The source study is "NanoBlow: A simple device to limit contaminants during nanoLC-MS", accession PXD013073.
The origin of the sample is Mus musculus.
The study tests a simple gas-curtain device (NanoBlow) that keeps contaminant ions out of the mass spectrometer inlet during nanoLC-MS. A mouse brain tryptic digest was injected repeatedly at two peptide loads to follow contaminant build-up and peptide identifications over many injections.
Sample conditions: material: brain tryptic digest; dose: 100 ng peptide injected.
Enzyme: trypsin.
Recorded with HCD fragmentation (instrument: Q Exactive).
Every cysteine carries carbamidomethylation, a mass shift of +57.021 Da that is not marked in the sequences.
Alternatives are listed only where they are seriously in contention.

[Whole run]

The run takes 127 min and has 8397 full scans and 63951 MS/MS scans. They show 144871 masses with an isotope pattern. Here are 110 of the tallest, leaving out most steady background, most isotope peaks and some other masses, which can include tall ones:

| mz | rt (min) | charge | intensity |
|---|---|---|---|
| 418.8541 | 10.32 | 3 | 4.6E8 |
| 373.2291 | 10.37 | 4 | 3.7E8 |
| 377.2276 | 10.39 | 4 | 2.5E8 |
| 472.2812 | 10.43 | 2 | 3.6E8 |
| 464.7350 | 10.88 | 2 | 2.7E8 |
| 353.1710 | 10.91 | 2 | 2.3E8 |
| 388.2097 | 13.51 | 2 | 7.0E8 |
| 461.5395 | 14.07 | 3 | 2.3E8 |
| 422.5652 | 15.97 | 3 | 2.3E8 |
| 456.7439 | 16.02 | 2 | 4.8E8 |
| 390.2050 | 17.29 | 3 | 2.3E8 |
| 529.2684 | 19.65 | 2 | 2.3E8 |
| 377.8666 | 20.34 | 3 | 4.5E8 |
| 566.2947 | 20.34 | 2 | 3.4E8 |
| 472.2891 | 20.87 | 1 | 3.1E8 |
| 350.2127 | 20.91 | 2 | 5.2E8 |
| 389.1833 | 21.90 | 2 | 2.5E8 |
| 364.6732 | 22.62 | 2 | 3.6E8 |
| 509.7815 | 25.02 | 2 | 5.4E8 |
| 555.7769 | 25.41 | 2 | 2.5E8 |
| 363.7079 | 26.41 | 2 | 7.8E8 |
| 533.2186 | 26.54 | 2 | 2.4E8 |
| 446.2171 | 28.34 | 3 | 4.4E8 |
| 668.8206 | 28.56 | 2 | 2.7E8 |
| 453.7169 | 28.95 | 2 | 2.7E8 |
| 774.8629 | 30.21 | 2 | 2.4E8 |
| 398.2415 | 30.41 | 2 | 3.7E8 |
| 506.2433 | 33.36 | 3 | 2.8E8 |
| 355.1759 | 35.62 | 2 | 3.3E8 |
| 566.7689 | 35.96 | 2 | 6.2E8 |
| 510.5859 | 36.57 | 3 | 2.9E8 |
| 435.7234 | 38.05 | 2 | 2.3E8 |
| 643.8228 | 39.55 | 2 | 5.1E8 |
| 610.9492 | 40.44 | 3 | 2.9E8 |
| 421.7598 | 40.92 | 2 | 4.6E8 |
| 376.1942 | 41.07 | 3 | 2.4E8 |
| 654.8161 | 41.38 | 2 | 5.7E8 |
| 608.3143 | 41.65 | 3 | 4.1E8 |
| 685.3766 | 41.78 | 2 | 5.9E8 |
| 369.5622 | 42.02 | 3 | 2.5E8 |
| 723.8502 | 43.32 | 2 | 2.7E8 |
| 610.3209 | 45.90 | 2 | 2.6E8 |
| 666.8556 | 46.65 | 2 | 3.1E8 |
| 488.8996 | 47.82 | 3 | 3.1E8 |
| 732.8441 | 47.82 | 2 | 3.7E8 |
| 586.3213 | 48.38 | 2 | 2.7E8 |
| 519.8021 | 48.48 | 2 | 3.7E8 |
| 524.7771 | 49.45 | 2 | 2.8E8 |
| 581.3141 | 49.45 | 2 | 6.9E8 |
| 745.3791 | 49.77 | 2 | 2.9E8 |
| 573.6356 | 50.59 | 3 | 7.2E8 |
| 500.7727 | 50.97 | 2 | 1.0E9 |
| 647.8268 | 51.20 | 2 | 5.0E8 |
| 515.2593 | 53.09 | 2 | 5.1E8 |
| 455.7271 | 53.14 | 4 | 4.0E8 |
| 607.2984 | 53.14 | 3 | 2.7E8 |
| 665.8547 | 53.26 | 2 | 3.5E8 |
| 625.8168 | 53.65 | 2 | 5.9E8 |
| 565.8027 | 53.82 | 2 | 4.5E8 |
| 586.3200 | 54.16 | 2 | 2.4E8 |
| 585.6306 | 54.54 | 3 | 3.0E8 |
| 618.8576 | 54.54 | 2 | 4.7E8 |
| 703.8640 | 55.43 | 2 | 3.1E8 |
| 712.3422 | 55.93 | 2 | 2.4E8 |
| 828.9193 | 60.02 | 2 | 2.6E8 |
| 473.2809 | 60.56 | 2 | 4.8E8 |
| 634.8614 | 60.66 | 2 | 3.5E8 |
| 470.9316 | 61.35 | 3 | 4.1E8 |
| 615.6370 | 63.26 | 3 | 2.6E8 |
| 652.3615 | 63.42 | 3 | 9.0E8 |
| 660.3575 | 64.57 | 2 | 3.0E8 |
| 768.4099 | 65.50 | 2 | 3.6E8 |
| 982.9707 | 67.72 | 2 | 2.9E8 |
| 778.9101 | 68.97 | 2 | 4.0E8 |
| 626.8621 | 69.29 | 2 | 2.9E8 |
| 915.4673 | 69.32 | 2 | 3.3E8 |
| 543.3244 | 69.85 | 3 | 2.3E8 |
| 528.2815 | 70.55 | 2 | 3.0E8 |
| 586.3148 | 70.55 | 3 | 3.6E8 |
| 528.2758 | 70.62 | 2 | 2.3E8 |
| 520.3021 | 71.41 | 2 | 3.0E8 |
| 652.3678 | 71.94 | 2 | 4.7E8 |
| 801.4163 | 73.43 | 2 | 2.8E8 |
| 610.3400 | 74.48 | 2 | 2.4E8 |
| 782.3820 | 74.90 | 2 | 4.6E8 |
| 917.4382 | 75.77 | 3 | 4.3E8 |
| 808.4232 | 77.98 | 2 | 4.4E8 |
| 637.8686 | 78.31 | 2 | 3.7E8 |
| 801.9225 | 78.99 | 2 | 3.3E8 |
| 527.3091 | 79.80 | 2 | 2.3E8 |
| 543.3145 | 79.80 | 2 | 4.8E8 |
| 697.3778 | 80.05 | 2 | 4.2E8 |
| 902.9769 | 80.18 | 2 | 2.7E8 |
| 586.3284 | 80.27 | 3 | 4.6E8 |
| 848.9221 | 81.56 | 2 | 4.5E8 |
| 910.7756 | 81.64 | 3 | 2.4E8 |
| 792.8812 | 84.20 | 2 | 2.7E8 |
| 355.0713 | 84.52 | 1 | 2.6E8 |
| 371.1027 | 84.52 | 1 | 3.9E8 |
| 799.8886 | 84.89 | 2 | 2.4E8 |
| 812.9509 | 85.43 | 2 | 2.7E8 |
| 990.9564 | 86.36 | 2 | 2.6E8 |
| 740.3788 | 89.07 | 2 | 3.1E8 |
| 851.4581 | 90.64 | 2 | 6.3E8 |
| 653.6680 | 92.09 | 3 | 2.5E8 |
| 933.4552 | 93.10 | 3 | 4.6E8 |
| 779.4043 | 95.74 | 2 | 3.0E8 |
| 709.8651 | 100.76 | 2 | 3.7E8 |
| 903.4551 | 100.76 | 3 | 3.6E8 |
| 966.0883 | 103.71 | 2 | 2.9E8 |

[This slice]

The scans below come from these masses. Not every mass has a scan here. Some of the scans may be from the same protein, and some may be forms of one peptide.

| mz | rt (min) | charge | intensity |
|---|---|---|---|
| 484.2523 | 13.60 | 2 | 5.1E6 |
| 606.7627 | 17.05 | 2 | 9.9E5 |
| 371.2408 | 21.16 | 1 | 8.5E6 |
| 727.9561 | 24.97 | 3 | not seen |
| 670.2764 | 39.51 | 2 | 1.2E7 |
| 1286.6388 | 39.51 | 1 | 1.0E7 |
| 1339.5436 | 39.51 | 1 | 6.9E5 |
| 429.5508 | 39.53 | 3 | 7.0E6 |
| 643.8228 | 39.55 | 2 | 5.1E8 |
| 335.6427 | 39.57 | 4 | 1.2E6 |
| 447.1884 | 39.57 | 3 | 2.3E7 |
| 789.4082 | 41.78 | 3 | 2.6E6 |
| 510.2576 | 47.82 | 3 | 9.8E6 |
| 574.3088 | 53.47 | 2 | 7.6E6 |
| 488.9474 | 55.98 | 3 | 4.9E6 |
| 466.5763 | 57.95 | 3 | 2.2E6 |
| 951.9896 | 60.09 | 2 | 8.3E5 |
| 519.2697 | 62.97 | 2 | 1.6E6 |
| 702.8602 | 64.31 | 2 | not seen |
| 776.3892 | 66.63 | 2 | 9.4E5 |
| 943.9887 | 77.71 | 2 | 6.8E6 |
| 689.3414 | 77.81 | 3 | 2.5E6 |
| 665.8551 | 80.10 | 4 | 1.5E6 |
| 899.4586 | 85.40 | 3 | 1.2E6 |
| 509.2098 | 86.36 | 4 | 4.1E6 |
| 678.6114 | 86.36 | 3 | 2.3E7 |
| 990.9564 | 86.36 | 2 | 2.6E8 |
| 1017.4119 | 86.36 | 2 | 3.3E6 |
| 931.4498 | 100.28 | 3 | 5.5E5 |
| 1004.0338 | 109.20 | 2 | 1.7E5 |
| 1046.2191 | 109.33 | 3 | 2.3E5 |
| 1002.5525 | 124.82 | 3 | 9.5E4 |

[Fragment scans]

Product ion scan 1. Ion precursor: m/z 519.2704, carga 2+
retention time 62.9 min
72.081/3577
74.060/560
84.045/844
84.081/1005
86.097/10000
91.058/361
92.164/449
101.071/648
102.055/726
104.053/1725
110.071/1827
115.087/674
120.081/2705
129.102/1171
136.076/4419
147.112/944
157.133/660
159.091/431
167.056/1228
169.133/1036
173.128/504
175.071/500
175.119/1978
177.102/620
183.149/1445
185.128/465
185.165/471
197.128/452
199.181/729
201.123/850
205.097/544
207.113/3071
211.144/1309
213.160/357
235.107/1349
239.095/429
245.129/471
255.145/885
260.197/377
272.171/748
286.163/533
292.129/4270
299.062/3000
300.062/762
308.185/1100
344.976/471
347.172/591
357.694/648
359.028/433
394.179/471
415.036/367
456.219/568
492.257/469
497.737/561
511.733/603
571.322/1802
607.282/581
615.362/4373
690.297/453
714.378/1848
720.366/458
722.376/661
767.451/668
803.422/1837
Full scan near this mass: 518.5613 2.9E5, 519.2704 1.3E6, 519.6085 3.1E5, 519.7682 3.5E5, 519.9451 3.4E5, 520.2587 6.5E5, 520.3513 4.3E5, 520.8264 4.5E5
Top candidate: AYGMPFVPR
Confidence: 98%
Source protein: Apical junction component 1 homolog (Ajm1, A2AJA9)
Marked peaks:
175.12 y1
272.17 y2
615.36 y5
308.19 y5 2+
803.42 y7
235.11 b2
292.13 b3
255.15 y2-NH3
207.11 a2
169.13 VP-CO internal
197.13 VP internal
245.13 PF internal
72.08 V immonium
104.05 M immonium
120.08 F immonium
136.08 Y immonium

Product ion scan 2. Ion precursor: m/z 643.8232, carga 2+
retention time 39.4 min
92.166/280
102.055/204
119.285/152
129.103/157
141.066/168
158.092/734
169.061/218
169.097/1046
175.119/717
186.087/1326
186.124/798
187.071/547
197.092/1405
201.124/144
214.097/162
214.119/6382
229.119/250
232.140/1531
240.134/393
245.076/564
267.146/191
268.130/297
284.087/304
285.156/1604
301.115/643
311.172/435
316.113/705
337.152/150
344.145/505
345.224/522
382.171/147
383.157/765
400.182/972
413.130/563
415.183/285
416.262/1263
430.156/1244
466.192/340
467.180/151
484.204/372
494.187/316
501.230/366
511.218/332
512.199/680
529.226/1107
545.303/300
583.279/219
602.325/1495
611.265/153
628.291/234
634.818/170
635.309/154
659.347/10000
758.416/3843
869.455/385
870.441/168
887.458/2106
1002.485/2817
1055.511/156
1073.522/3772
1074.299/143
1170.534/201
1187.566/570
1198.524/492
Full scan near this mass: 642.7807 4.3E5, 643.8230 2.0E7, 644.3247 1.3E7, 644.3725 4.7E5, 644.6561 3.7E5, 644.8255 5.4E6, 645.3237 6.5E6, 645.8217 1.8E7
Top candidate: VNADEVGGEALGR
Confidence: 99%
Source protein: a variant or close relative of Hemoglobin subunit beta-1 (Hbb-b1, P02088)
Marked peaks:
175.12 y1
232.14 y2
345.22 y3
416.26 y4
545.30 y5
602.33 y6
659.35 y7
758.42 y8
887.46 y9
1002.49 y10
1073.52 y11
1187.57 y12
214.12 b2
285.16 b3
400.18 b4
529.23 b5
628.29 b6
158.09 y1-NH3
869.46 y9-H2O
1170.53 y12-NH3
197.09 b2-NH3
267.15 b3-H2O
268.13 b3-NH3
382.17 b4-H2O
383.16 b4-NH3
511.22 b5-H2O
512.20 b5-NH3
611.27 b6-NH3
186.12 a2
501.23 a5
634.82 parent-H2O 2+
635.31 parent-NH3 2+
186.09 NA internal
187.07 AD internal
201.12 EV-CO internal
229.12 EV internal
245.08 DE internal
301.12 NAD internal
316.11 ADE internal
344.15 DEV internal
415.18 ADEV internal
430.16 NADE internal
102.06 E immonium

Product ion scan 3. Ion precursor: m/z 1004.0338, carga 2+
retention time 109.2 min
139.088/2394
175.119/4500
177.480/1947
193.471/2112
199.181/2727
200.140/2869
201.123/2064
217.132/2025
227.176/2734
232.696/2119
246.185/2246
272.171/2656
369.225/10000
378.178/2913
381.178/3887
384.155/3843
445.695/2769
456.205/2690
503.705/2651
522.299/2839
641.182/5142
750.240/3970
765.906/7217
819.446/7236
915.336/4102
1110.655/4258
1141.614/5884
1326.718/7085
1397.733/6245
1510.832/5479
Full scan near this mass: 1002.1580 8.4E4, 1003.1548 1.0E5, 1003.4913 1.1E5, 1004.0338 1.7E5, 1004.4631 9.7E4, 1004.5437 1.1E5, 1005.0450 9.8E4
Top candidate: YGYLLANAFVNVLAEPPR
Confidence: 90%
Source protein: Neuronal cell adhesion molecule (Nrcam, Q810U4)
Marked peaks:
175.12 y1
272.17 y2
369.23 y3
1141.61 y10
1326.72 y12
1397.73 y13
1510.83 y14
384.16 b3

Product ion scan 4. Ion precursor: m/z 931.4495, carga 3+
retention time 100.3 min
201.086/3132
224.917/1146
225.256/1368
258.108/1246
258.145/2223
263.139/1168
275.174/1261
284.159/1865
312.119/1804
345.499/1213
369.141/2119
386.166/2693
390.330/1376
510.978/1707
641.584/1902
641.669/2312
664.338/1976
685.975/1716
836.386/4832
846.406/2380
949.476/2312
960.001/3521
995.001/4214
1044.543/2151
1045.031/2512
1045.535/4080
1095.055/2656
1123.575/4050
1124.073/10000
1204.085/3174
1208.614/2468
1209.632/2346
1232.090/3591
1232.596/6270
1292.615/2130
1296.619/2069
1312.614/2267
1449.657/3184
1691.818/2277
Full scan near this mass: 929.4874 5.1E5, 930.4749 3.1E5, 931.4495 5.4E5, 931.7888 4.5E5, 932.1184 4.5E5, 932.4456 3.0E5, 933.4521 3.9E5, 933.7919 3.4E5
Top candidate: EAEGCGTVALLLEHSFELGDGANFQK
Confidence: 99%
Source protein: ER membrane protein complex subunit 10 (Emc10, Q3TAS6)
Marked peaks:
275.17 y2
664.34 y6
836.39 y8
949.48 y9
1312.61 y12
1449.66 y13
1691.82 y15
846.41 y15 2+
995.00 y18 2+
1044.54 y19 2+
1095.06 y20 2+
1123.58 y21 2+
1232.09 y23 2+
1296.62 y24 2+
201.09 b2
258.15 y2-NH3
312.12 b3-H2O
369.14 b4-H2O
258.11 AEG internal
1124.07 y21 2+ iso1
1232.60 y23 2+ iso1

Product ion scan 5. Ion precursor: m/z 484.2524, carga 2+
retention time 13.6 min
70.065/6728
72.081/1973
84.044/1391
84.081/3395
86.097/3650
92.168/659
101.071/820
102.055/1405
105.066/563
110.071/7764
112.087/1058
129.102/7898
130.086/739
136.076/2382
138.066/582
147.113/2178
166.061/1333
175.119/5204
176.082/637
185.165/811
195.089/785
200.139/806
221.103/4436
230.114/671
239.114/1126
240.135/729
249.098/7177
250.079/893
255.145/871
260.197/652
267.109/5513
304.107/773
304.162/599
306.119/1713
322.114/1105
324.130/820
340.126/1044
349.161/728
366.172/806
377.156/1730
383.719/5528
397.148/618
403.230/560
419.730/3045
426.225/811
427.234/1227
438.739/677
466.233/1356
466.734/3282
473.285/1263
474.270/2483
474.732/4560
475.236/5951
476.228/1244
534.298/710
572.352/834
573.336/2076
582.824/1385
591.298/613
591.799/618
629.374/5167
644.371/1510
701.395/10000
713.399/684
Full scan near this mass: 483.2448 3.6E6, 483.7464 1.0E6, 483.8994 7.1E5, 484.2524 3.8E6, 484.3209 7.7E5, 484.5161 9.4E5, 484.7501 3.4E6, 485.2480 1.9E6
Top candidate: EHGAVAVER
Confidence: 99%
Source protein: NSFL1 cofactor p47 (Nsfl1c, Q9CZ44)
Marked peaks:
175.12 y1
304.16 y2
403.23 y3
474.27 y4
573.34 y5
644.37 y6
701.40 y7
419.73 y8 2+
267.11 b2
324.13 b3
249.10 b2-H2O
306.12 b3-H2O
377.16 b4-H2O
476.23 b5-H2O
102.06 a1
239.11 a2
72.08 V immonium
84.04 E-H2O immonium
110.07 H immonium
112.09 R-NH3 immonium

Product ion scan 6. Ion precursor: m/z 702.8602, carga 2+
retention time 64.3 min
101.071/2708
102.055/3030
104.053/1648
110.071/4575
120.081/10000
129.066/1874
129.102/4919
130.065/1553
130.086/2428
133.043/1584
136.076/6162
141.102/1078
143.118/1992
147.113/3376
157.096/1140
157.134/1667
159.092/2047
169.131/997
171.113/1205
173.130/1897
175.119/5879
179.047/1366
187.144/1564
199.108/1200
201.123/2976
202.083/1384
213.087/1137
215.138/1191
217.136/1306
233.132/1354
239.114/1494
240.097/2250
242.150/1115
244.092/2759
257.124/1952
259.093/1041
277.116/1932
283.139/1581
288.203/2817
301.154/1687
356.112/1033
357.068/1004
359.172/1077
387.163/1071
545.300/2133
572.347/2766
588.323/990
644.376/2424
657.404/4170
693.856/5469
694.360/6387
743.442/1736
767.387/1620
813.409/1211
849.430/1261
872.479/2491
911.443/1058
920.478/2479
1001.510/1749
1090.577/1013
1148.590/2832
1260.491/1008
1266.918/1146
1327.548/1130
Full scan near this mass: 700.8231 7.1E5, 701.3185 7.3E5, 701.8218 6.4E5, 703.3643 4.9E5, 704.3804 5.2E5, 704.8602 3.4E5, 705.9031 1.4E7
Top candidate: QQFEEVVQELR
Confidence: 99%
Source protein: Pleckstrin homology domain-containing family D member 1 (Plekhd1, B2RPU2)
Marked peaks:
175.12 y1
288.20 y2
545.30 y4
644.38 y5
743.44 y6
872.48 y7
1001.51 y8
1148.59 y9
257.12 b2
239.11 b2-H2O
240.10 b2-NH3
387.16 b3-NH3
101.07 a1
693.86 parent-H2O 2+
102.06 E immonium
120.08 F immonium
694.36 parent-H2O 2+ iso1

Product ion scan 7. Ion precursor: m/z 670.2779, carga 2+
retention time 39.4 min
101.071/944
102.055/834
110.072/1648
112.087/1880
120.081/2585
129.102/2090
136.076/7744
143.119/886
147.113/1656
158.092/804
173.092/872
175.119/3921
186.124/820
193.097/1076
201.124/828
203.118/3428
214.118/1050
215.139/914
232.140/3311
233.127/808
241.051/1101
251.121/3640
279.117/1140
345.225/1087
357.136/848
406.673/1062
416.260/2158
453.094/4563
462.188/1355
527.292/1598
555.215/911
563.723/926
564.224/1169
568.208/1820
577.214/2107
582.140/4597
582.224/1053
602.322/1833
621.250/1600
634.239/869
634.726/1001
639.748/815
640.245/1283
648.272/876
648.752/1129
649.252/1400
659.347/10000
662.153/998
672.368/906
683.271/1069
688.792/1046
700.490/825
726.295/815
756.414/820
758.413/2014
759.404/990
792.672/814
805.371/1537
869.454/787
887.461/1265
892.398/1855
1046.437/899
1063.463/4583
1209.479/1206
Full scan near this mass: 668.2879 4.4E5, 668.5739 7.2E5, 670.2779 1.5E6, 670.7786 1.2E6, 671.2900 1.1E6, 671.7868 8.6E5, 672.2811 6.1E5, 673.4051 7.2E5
Relative to scan 2, the neutral mass is about 52.91 Da heavier. The peaks in common include that scan's y1, y2, y3, y4, y6, y7, y8 and y9. Shifted by that mass: that scan's b4 to 453.09, b5 to 582.14.
Top candidate: VNADEVGGEALGR + an iron(III) ion in place of three protons (+52.911 Da) (site open)
Confidence: 90%
Source protein: a variant or close relative of Hemoglobin subunit beta-1 (Hbb-b1, P02088)
Marked peaks:
175.12 y1
232.14 y2
345.23 y3
416.26 y4
602.32 y6
659.35 y7
758.41 y8
887.46 y9
563.72 y11 2+
214.12 b2
453.09 b4
582.14 b5
158.09 y1-NH3
527.29 y5-H2O
869.45 y9-H2O
555.22 y11-NH3 2+
186.12 a2
102.06 E immonium
112.09 R-NH3 immonium
564.22 y11 2+ iso1

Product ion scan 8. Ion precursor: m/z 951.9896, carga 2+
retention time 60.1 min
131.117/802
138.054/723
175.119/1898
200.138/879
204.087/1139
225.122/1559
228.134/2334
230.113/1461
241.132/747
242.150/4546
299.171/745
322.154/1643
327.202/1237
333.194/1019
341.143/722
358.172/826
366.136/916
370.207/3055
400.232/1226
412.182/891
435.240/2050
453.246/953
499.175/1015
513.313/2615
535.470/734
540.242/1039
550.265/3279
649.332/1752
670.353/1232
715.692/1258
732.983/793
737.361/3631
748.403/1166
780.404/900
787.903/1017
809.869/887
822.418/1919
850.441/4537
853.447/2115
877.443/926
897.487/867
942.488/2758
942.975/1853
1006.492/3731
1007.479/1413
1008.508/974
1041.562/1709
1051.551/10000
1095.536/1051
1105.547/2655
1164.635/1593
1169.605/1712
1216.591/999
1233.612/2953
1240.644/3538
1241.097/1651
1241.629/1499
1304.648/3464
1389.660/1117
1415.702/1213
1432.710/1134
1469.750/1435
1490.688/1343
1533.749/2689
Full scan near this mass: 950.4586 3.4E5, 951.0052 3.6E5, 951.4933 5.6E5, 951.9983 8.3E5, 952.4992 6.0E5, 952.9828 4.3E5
Top candidate: LQQTQAQVEEVVDIM[Oxidation]R
Confidence: 99%
Source protein: Vesicle-associated membrane protein 1 (Vamp1, Q62442)
Marked peaks:
175.12 y1
322.15 y2
435.24 y3
550.27 y4
649.33 y5
748.40 y6
877.44 y7
1006.49 y8
1105.55 y9
1233.61 y10
1304.65 y11
1432.71 y12
1533.75 y13
242.15 b2
370.21 b3
670.35 b6
897.49 b8
942.49 y8-CH4SO
1041.56 y9-CH4SO
1216.59 y10-NH3
1240.64 y11-CH4SO
1469.75 y13-CH4SO
225.12 b2-NH3
453.25 b4-H2O
780.40 b7-H2O
1008.51 b9-H2O
942.98 parent-H2O 2+
200.14 QV-CO internal
228.13 QV internal
230.11 QT internal
299.17 AQV internal
358.17 QQT internal

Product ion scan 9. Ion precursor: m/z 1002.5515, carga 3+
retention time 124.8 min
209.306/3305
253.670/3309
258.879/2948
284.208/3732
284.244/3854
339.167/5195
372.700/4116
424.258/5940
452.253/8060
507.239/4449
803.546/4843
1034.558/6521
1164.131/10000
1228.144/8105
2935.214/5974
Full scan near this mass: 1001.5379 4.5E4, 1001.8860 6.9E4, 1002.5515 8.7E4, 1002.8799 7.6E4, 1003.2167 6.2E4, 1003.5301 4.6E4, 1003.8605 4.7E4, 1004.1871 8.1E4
Top candidate: NGFSITGGEFTRQAEVTFLGHPGKLVLK as its M+2 isotope
Confidence: 40%
Other contenders: N[Deamidated]GFSITGGEFTRQAEVTFLGHPGKLVLK as its M+1 isotope (confidence 10%)
Either deamidation, or the instrument picked a heavier isotope.
Source protein: Nidogen-1 (Nid1, P10493), if the peptide is right
Marked peaks (first sequence):
1164.13 y21 2+

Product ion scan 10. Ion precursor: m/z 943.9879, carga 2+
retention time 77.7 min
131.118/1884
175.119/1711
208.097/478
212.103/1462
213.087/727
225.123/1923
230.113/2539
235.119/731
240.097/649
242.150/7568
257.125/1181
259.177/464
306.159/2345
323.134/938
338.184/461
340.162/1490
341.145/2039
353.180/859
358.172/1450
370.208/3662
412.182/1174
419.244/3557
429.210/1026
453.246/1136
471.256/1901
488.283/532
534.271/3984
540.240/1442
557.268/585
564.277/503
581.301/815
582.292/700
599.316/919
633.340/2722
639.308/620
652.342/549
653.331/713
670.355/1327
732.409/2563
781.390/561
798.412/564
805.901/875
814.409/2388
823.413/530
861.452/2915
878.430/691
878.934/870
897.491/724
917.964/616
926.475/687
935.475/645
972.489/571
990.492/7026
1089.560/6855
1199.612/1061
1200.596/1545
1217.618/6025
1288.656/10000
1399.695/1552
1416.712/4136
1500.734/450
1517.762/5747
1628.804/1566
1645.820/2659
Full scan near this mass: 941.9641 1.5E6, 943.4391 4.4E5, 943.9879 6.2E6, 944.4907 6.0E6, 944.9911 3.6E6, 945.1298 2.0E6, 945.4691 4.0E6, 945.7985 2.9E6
Compared with scan 8, this peptide measures about 16.00 Da lighter. Shared peaks include that scan's b2, b3, b6 and y1. Shifted by that mass: scan 8's y2 to 306.16, y3 to 419.24, y4 to 534.27, y5 to 633.34, y6 to 732.41.
Top candidate: LQQTQAQVEEVVDIMR
Confidence: 99%
Source protein: Vesicle-associated membrane protein 1 (Vamp1, Q62442)
Marked peaks:
175.12 y1
306.16 y2
419.24 y3
534.27 y4
633.34 y5
732.41 y6
861.45 y7
990.49 y8
1089.56 y9
1217.62 y10
1288.66 y11
1416.71 y12
1517.76 y13
1645.82 y14
823.41 y14 2+
242.15 b2
370.21 b3
471.26 b4
599.32 b5
670.36 b6
798.41 b7
972.49 y8-H2O
1199.61 y10-H2O
1200.60 y10-NH3
1399.70 y12-NH3
1500.73 y13-NH3
1628.80 y14-NH3
814.41 y14-H2O 2+
878.93 y15-NH3 2+
225.12 b2-NH3
353.18 b3-NH3
453.25 b4-H2O
581.30 b5-H2O
582.29 b5-NH3
652.34 b6-H2O
653.33 b6-NH3
781.39 b7-NH3
935.48 parent-NH3 2+
212.10 QT-H2O internal
230.11 QT internal
257.13 QQ internal
340.16 QQT-H2O internal
358.17 QQT internal
429.21 QTQA internal

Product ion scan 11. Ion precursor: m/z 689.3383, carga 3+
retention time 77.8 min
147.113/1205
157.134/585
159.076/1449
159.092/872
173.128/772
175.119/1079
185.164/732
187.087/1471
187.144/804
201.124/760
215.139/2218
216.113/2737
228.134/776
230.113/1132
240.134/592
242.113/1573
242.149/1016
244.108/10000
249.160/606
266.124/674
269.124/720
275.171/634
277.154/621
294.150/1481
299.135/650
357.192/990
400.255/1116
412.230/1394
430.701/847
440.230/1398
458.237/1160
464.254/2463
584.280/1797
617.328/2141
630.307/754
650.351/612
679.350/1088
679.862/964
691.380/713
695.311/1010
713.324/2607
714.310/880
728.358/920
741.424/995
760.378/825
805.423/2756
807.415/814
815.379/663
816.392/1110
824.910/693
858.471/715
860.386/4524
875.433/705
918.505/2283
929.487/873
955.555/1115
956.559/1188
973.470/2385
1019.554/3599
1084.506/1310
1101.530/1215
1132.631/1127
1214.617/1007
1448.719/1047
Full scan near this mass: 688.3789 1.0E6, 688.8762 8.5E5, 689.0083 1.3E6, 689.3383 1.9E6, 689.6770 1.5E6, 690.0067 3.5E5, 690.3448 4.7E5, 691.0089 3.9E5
Top candidate: GTTGTQ[Deamidated]ASFLQLFEGDHQK
Confidence: 60%
Other contenders: GTTGTQASFLQLFEGDHQK as its M+1 isotope (confidence 40%)
Either deamidation, or the instrument picked a heavier isotope.
Source protein: Adenylosuccinate lyase (Adsl, P54822)
Marked peaks (first sequence):
147.11 y1
275.17 y2
412.23 y3
584.28 y5
713.32 y6
860.39 y7
430.70 y7 2+
973.47 y8
1101.53 y9
1214.62 y10
1448.72 y12
760.38 y13 2+
824.91 y14 2+
875.43 y15 2+
159.08 b2
695.31 y6-H2O
1084.51 y9-NH3
816.39 y14-NH3 2+
242.11 b3-H2O
299.14 b4-H2O

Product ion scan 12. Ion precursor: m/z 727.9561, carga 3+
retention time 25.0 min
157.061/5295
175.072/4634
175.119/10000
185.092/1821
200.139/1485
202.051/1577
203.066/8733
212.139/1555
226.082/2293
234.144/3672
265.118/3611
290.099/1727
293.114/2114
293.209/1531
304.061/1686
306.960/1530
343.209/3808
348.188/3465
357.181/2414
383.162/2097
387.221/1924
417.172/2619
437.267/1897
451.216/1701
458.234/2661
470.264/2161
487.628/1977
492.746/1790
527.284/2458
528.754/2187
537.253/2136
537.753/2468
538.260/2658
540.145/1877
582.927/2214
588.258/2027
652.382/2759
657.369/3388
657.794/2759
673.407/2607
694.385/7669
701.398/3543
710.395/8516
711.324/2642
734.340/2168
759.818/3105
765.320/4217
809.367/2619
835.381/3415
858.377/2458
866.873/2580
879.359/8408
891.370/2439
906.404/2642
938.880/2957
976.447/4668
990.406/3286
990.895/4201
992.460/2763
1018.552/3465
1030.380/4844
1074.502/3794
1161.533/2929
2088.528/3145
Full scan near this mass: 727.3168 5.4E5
Top candidate: SDSCDVHTGACLNCQENSK
Confidence: 99%
Source protein: Multiple epidermal growth factor-like domains protein 9 (Megf9, Q8BH27)
Marked peaks:
234.14 y2
348.19 y3
765.32 y6
383.16 y6 2+
879.36 y7
992.46 y8
759.82 y13 2+
809.37 y14 2+
866.87 y15 2+
990.41 y17 2+
203.07 b2
290.10 b3
1030.38 b10
588.26 y5-NH3
175.07 a2

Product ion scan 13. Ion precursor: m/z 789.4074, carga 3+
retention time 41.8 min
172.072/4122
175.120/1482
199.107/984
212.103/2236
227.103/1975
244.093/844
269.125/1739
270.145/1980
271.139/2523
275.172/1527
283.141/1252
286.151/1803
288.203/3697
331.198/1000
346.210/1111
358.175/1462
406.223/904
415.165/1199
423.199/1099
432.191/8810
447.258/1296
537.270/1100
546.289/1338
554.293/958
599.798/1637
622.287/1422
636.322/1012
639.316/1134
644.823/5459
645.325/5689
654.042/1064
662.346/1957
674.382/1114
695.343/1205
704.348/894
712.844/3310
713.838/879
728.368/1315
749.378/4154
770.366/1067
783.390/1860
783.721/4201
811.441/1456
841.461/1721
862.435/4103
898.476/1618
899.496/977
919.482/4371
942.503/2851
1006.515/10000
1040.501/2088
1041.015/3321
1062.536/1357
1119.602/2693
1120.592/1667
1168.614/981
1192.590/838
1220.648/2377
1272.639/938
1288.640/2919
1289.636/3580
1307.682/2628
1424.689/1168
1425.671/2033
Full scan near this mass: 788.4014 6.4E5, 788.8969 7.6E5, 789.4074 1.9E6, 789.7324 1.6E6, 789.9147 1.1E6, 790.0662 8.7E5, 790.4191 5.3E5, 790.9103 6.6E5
Top candidate: ERPPTFLTPEGNESHKEELR
Confidence: 90%
Source protein: Neuronal cell adhesion molecule (Nrcam, Q810U4)
Marked peaks:
175.12 y1
288.20 y2
546.29 y4
674.38 y5
811.44 y6
406.22 y6 2+
898.48 y7
599.80 y10 2+
1424.69 y12
712.84 y12 2+
1041.02 y18 2+
286.15 b2
728.37 b6
841.46 b7
942.50 b8
1168.61 b10
269.13 b2-NH3
783.39 parent-H2O 3+
783.72 parent-NH3 3+

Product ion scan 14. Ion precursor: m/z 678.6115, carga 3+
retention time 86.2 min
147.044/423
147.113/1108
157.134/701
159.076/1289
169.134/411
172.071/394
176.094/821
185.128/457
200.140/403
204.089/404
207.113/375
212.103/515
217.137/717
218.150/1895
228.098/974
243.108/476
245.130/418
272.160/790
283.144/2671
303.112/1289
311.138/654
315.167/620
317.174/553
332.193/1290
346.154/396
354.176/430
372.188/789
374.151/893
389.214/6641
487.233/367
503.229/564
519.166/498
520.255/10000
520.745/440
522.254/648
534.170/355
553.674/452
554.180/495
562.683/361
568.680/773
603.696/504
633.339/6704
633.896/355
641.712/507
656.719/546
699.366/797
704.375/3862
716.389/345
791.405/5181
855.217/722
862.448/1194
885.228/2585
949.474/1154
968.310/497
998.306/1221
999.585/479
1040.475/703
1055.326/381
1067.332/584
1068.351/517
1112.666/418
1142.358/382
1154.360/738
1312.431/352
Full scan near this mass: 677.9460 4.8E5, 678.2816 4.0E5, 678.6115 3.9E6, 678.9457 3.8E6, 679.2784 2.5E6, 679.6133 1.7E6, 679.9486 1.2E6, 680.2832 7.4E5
Top candidate: YFDSFGDLSSASAIMGNAK plus an iron(III) ion in place of three protons (+52.911 Da), site not determined
Confidence: 90%
Source protein: Hemoglobin subunit beta-1 (Hbb-b1, P02088) (or a close relative)
Marked peaks:
147.11 y1
218.15 y2
332.19 y3
389.21 y4
520.26 y5
633.34 y6
317.17 y6 2+
704.38 y7
791.41 y8
862.45 y9
949.47 y10
311.14 b2
885.23 b7
998.31 b8
200.14 y2-H2O
315.17 y3-NH3
372.19 y4-NH3
503.23 y5-NH3
1067.33 b9-H2O
1154.36 b10-H2O
1312.43 b12-H2O
283.14 a2
157.13 AI-CO internal
159.08 SA internal
172.07 GN internal
185.13 AI internal
217.14 IM-CO internal
243.11 GNA internal
245.13 IM internal
272.16 SAI internal
303.11 MGN internal
374.15 MGNA internal

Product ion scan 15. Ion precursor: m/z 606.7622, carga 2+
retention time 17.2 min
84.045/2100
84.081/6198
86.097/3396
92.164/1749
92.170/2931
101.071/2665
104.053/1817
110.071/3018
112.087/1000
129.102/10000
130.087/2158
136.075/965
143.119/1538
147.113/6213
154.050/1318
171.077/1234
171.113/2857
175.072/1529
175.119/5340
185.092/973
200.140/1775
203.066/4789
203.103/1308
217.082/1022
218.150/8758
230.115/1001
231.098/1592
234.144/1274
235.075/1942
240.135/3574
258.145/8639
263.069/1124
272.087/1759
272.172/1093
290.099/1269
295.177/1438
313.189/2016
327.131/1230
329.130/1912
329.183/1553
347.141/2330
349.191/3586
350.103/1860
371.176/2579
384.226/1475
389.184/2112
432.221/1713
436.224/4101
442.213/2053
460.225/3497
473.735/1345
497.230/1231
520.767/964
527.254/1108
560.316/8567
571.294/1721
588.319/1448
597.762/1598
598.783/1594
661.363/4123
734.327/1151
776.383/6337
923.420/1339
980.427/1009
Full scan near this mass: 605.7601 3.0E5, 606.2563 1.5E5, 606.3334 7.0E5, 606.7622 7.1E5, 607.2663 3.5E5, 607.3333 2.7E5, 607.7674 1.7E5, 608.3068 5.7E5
Top candidate: unassigned

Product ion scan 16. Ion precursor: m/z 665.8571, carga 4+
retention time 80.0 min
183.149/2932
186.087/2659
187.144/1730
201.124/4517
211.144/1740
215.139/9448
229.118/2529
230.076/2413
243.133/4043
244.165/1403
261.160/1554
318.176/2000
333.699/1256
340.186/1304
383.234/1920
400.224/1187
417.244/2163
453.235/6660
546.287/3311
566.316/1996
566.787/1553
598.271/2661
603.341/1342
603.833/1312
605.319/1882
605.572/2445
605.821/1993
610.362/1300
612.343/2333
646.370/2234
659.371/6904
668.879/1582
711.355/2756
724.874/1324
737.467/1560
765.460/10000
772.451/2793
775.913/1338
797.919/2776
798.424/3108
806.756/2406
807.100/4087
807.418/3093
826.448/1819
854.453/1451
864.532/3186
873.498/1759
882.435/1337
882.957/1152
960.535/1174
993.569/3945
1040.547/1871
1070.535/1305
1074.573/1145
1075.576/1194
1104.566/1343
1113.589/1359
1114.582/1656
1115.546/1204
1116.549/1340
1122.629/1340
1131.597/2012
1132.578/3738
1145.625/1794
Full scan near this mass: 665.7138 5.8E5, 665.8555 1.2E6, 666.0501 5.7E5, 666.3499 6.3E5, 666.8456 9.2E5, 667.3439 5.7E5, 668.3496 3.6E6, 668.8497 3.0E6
Top candidate: LEPLEEEIIEENTKPHIMLVQR
Confidence: 90%
Source protein: N-terminal EF-hand calcium-binding protein 1 (Necab1, Q8BG18)
Marked peaks:
646.37 y5
993.57 y8
668.88 y11 2+
797.92 y13 2+
854.45 y14 2+
1104.57 y18 2+
806.76 y20 3+
605.32 y20 4+
243.13 b2
340.19 b3
711.36 b6
882.96 b15 2+
603.34 y10-NH3 2+
215.14 a2
598.27 PLEEE internal
605.57 y20 4+ iso1
605.82 y20 4+ iso2
798.42 y13 2+ iso1
Another precursor seems to contribute: DRLPLAVVGSNTIIEVNGK (3+), giving y3 318.18, y4 417.24, y5 546.29, y6 659.37, b7 765.46, y7 772.45, b8 864.53, y8 873.50, y10 1074.57, b11 1122.63, y11 1131.60

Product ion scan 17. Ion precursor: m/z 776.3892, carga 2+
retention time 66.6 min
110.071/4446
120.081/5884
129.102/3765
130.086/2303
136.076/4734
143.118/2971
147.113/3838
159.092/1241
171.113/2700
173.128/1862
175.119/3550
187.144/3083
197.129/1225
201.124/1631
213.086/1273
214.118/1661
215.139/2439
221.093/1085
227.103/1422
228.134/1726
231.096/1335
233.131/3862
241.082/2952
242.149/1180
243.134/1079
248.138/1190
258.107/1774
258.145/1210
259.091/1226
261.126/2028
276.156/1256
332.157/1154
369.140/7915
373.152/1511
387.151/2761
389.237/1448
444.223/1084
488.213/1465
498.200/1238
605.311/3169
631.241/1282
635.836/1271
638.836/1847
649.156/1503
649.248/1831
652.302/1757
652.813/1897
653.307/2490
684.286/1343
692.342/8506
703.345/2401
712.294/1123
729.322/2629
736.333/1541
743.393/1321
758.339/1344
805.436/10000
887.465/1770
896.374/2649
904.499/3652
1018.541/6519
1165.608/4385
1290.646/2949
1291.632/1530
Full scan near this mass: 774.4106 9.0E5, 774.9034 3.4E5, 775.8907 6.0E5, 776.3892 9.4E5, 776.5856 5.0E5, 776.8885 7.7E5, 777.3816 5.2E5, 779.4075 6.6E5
Top candidate: EEQFNVLSSELEK
Confidence: 99%
Source protein: CAP-Gly domain-containing linker protein 1 (Clip1, Q922J3)
Marked peaks:
147.11 y1
276.16 y2
389.24 y3
605.31 y5
692.34 y6
805.44 y7
904.50 y8
1018.54 y9
1165.61 y10
259.09 b2
387.15 b3
129.10 y1-H2O
130.09 y1-NH3
258.15 y2-H2O
887.47 y8-NH3
703.35 y12-NH3 2+
241.08 b2-H2O
369.14 b3-H2O
631.24 b5-NH3
729.32 b6-H2O
231.10 a2
173.13 LS-CO internal
201.12 LS internal
214.12 NV internal
215.14 EL-CO internal
243.13 EL internal
258.11 EQ internal
120.08 F immonium

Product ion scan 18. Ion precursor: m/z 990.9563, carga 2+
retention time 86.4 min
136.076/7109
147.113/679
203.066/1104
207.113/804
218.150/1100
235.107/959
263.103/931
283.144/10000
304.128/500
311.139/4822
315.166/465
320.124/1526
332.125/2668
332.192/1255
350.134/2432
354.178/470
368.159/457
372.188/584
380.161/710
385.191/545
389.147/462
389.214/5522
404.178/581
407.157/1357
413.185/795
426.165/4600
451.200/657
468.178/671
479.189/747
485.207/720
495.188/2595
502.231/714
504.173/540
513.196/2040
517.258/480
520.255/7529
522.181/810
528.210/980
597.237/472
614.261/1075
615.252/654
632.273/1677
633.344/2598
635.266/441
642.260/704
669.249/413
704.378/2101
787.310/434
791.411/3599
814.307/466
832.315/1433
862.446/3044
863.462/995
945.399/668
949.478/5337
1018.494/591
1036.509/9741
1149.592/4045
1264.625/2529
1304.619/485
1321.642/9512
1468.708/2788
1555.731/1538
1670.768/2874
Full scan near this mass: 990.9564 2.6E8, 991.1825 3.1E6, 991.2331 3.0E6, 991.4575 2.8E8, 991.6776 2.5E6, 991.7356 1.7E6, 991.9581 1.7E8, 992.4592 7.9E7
Compared with scan 14, the neutral mass is about 52.91 Da lighter. Recurring here: that scan's y3, y4, y5, y6, y7, y8, y9 and y10. Shifted by that mass: that scan's b7 to 832.32, b8 to 945.40.
Top candidate: YFDSFGDLSSASAIMGNAK
Confidence: 99%
Source protein: Hemoglobin subunit beta-1 (Hbb-b1, P02088) (or a close relative)
Marked peaks:
147.11 y1
218.15 y2
332.19 y3
389.21 y4
520.26 y5
633.34 y6
704.38 y7
791.41 y8
862.45 y9
949.48 y10
1036.51 y11
1149.59 y12
1264.63 y13
1321.64 y14
1468.71 y15
1555.73 y16
1670.77 y17
311.14 b2
426.17 b3
513.20 b4
832.32 b7
945.40 b8
315.17 y3-NH3
372.19 y4-NH3
1018.49 y11-H2O
1304.62 y14-NH3
495.19 b4-H2O
642.26 b5-H2O
814.31 b7-H2O
283.14 a2
485.21 a4
203.07 DS internal
207.11 SF-CO internal
235.11 SF internal
263.10 FD internal
320.12 FGD internal
332.13 FDS-H2O internal
350.13 FDS internal
407.16 DSFG internal
136.08 Y immonium

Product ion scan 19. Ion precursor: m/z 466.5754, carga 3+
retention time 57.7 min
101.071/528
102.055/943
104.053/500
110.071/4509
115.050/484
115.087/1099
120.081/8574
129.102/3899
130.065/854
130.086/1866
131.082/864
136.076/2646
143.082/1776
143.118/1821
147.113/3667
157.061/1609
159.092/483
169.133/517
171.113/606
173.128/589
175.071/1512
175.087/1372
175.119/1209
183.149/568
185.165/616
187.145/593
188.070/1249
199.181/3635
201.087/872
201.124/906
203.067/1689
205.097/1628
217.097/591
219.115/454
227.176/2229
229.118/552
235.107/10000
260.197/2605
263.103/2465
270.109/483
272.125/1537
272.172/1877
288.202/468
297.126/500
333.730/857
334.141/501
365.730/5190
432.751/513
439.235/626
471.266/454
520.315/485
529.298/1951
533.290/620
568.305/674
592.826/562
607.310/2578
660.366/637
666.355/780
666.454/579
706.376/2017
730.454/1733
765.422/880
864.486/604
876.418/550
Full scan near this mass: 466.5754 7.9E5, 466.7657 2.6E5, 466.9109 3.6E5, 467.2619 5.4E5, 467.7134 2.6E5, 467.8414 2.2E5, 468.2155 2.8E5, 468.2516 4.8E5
Top candidate: DFAAEVVHPGDLK
Confidence: 99%
Source protein: Tyrosine--tRNA ligase, cytoplasmic (Yars1, Q91WQ3)
Marked peaks:
147.11 y1
260.20 y2
529.30 y5
666.36 y6
765.42 y7
864.49 y8
432.75 y8 2+
568.31 y11 2+
263.10 b2
334.14 b3
129.10 y1-H2O
130.09 y1-NH3
235.11 a2
270.11 PGD internal
272.13 AAE internal
102.06 E immonium
110.07 H immonium
120.08 F immonium

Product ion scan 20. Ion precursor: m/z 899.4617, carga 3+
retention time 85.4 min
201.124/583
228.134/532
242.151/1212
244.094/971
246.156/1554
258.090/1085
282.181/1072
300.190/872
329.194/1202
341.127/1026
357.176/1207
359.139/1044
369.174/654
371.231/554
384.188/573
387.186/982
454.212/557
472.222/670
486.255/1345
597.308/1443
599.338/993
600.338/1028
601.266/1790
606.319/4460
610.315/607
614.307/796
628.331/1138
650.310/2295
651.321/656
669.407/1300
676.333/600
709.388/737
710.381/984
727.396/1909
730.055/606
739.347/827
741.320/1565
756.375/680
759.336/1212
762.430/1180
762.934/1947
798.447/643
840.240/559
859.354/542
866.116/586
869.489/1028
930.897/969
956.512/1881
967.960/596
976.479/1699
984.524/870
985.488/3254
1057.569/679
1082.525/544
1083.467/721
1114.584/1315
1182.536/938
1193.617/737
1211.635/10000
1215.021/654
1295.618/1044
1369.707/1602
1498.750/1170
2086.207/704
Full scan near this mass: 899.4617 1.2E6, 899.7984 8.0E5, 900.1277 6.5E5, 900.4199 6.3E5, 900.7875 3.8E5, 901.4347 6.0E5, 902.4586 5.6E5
Top candidate: LQDASLVPCTLEGTPGTSAELNLGPR
Confidence: 99%
Source protein: RELT-like protein 2 (Rell2, Q8BRJ3)
Marked peaks:
329.19 y3
669.41 y6
798.45 y7
869.49 y8
956.51 y9
1057.57 y10
1114.58 y11
1211.64 y12
606.32 y12 2+
1369.71 y14
1498.75 y15
985.49 y19 2+
242.15 b2
357.18 b3
628.33 b6
727.40 b7
1193.62 y12-H2O
597.31 y12-H2O 2+
976.48 y19-H2O 2+
610.32 b6-H2O
709.39 b7-H2O
710.38 b7-NH3
600.34 a6
201.12 SL internal
228.13 LN internal
244.09 QD internal
258.09 PC internal
282.18 SLV-H2O internal
300.19 SLV internal
341.13 PCT-H2O internal
359.14 PCT internal
371.23 ASLV internal
387.19 DASL internal
472.22 PCTL internal
601.27 PCTLE internal

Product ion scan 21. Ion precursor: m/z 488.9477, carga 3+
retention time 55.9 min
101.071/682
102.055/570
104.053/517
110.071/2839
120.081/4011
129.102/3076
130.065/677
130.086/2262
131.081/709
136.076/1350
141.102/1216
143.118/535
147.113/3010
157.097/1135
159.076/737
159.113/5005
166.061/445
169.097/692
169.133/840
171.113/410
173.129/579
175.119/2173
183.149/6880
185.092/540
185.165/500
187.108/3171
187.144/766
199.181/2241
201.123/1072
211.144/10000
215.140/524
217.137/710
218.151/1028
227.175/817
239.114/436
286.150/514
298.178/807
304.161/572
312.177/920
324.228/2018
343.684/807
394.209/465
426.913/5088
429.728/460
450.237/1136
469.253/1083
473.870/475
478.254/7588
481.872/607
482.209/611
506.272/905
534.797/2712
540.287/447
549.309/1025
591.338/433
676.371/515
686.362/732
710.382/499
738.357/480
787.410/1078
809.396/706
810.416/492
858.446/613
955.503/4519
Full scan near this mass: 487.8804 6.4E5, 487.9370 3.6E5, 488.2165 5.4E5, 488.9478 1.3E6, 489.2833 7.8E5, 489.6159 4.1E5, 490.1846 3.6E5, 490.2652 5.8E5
Top candidate: VSPLLPATHVTMAK
Confidence: 99%
Source protein: Isoleucine--tRNA ligase, mitochondrial (Iars2, Q8BIJ6)
Marked peaks:
147.11 y1
218.15 y2
450.24 y4
549.31 y5
686.36 y6
343.68 y6 2+
787.41 y7
394.21 y7 2+
858.45 y8
429.73 y8 2+
955.50 y9
478.25 y9 2+
534.80 y10 2+
591.34 y11 2+
426.91 y12 3+
187.11 b2
129.10 y1-H2O
130.09 y1-NH3
201.12 y2-NH3
469.25 y9-H2O 2+
169.10 b2-H2O
159.11 a2
157.10 SP-CO internal
183.15 PL-CO internal
185.09 SP internal
199.18 LL-CO internal
211.14 PL internal
227.18 LL internal
239.11 TH internal
298.18 SPL internal
324.23 PLL internal
506.27 PATHV internal
104.05 M immonium
110.07 H immonium

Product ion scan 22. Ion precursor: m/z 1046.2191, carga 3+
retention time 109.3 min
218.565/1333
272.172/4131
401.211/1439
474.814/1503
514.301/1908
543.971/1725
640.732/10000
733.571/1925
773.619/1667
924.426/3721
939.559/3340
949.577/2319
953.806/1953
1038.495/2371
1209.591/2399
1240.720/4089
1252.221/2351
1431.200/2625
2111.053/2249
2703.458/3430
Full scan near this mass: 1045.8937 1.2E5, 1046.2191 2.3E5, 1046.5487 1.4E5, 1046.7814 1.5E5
Top candidate: EGASVLIHGTEGTDSTLQVTSLAQIILEPR as its M+1 isotope
Confidence: 45%
Other contenders: EGASVLIHGTEGTDSTLQ[Deamidated]VTSLAQIILEPR (confidence 15%)
Either deamidation, or the instrument picked a heavier isotope.
Source protein: Myotubularin-related protein 9 (Mtmr9, Q9Z2D0), if the peptide is right
Marked peaks (first sequence):
272.17 y2
401.21 y3
514.30 y4
939.56 y8
1240.72 y11

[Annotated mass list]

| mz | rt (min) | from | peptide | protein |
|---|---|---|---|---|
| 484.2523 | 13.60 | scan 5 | EHGAVAVER | Nsfl1c |
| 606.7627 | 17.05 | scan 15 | no label | - |
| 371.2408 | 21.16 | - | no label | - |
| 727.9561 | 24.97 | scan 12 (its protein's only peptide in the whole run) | SDSCDVHTGACLNCQENSK | Megf9 (rests on one peptide) |
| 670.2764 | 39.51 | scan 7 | VNADEVGGEALGR plus an iron(III) ion in place of three protons (+52.911 Da), site not determined | a variant or close relative of Hbb-b1 |
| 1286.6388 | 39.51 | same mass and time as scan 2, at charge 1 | VNADEVGGEALGR | a variant or close relative of Hbb-b1 |
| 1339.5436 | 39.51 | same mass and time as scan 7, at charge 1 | VNADEVGGEALGR + an iron(III) ion in place of three protons (+52.911 Da) (site open) | a variant or close relative of Hbb-b1 |
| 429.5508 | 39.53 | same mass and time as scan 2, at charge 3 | VNADEVGGEALGR | a variant or close relative of Hbb-b1 |
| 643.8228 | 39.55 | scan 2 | VNADEVGGEALGR | a variant or close relative of Hbb-b1 |
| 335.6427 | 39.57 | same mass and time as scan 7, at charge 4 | VNADEVGGEALGR + an iron(III) ion in place of three protons (+52.911 Da) (site open) | a variant or close relative of Hbb-b1 |
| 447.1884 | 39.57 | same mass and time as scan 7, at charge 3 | VNADEVGGEALGR with an iron(III) ion in place of three protons (+52.911 Da); the site is not settled | a variant or close relative of Hbb-b1 |
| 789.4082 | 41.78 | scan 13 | ERPPTFLTPEGNESHKEELR | Nrcam |
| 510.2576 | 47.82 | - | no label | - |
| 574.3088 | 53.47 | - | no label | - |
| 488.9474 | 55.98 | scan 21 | VSPLLPATHVTMAK | Iars2 |
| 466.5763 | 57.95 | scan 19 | DFAAEVVHPGDLK | Yars1 |
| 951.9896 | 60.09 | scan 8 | LQQTQAQVEEVVDIM[Oxidation]R | Vamp1 |
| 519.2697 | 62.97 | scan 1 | AYGMPFVPR | Ajm1 |
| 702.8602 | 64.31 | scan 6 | QQFEEVVQELR | Plekhd1 |
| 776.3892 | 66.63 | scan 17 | EEQFNVLSSELEK | Clip1 |
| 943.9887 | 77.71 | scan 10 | LQQTQAQVEEVVDIMR | Vamp1 |
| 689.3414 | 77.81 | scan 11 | GTTGTQ[Deamidated]ASFLQLFEGDHQK (uncertain) | Adsl |
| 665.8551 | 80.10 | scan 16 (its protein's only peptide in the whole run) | LEPLEEEIIEENTKPHIMLVQR | Necab1 (rests on one peptide) |
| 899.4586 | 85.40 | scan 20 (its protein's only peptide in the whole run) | LQDASLVPCTLEGTPGTSAELNLGPR | Rell2 (rests on one peptide) |
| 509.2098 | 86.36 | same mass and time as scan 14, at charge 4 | YFDSFGDLSSASAIMGNAK with an iron(III) ion in place of three protons (+52.911 Da); the site is not settled | Hbb-b1 (or a close relative) |
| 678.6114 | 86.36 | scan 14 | YFDSFGDLSSASAIMGNAK plus an iron(III) ion in place of three protons (+52.911 Da), site not determined | Hbb-b1 (or a close relative) |
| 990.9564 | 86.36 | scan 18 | YFDSFGDLSSASAIMGNAK | Hbb-b1 (or a close relative) |
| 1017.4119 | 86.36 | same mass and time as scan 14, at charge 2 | YFDSFGDLSSASAIMGNAK + an iron(III) ion in place of three protons (+52.911 Da) (site open) | Hbb-b1 (or a close relative) |
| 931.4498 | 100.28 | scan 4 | EAEGCGTVALLLEHSFELGDGANFQK | Emc10 |
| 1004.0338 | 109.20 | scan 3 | YGYLLANAFVNVLAEPPR | Nrcam |
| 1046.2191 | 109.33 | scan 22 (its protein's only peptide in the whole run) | EGASVLIHGTEGTDSTLQVTSLAQIILEPR as its M+1 isotope (only a guess) | Mtmr9, if the peptide is right (rests on one peptide) |
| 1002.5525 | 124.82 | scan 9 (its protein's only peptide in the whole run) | NGFSITGGEFTRQAEVTFLGHPGKLVLK as its M+2 isotope (only a guess) | Nid1, if the peptide is right (rests on one peptide) |

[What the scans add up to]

- Scans 2, 7, 14 and 18: 2 peptides of Hemoglobin subunit beta-1 (Hbb-b1, P02088) or of its close relatives.
- Scans 3 and 13: 2 peptides of Neuronal cell adhesion molecule (Nrcam, Q810U4). These scans cover residues 259-278 and 432-449 of its 1256 residues.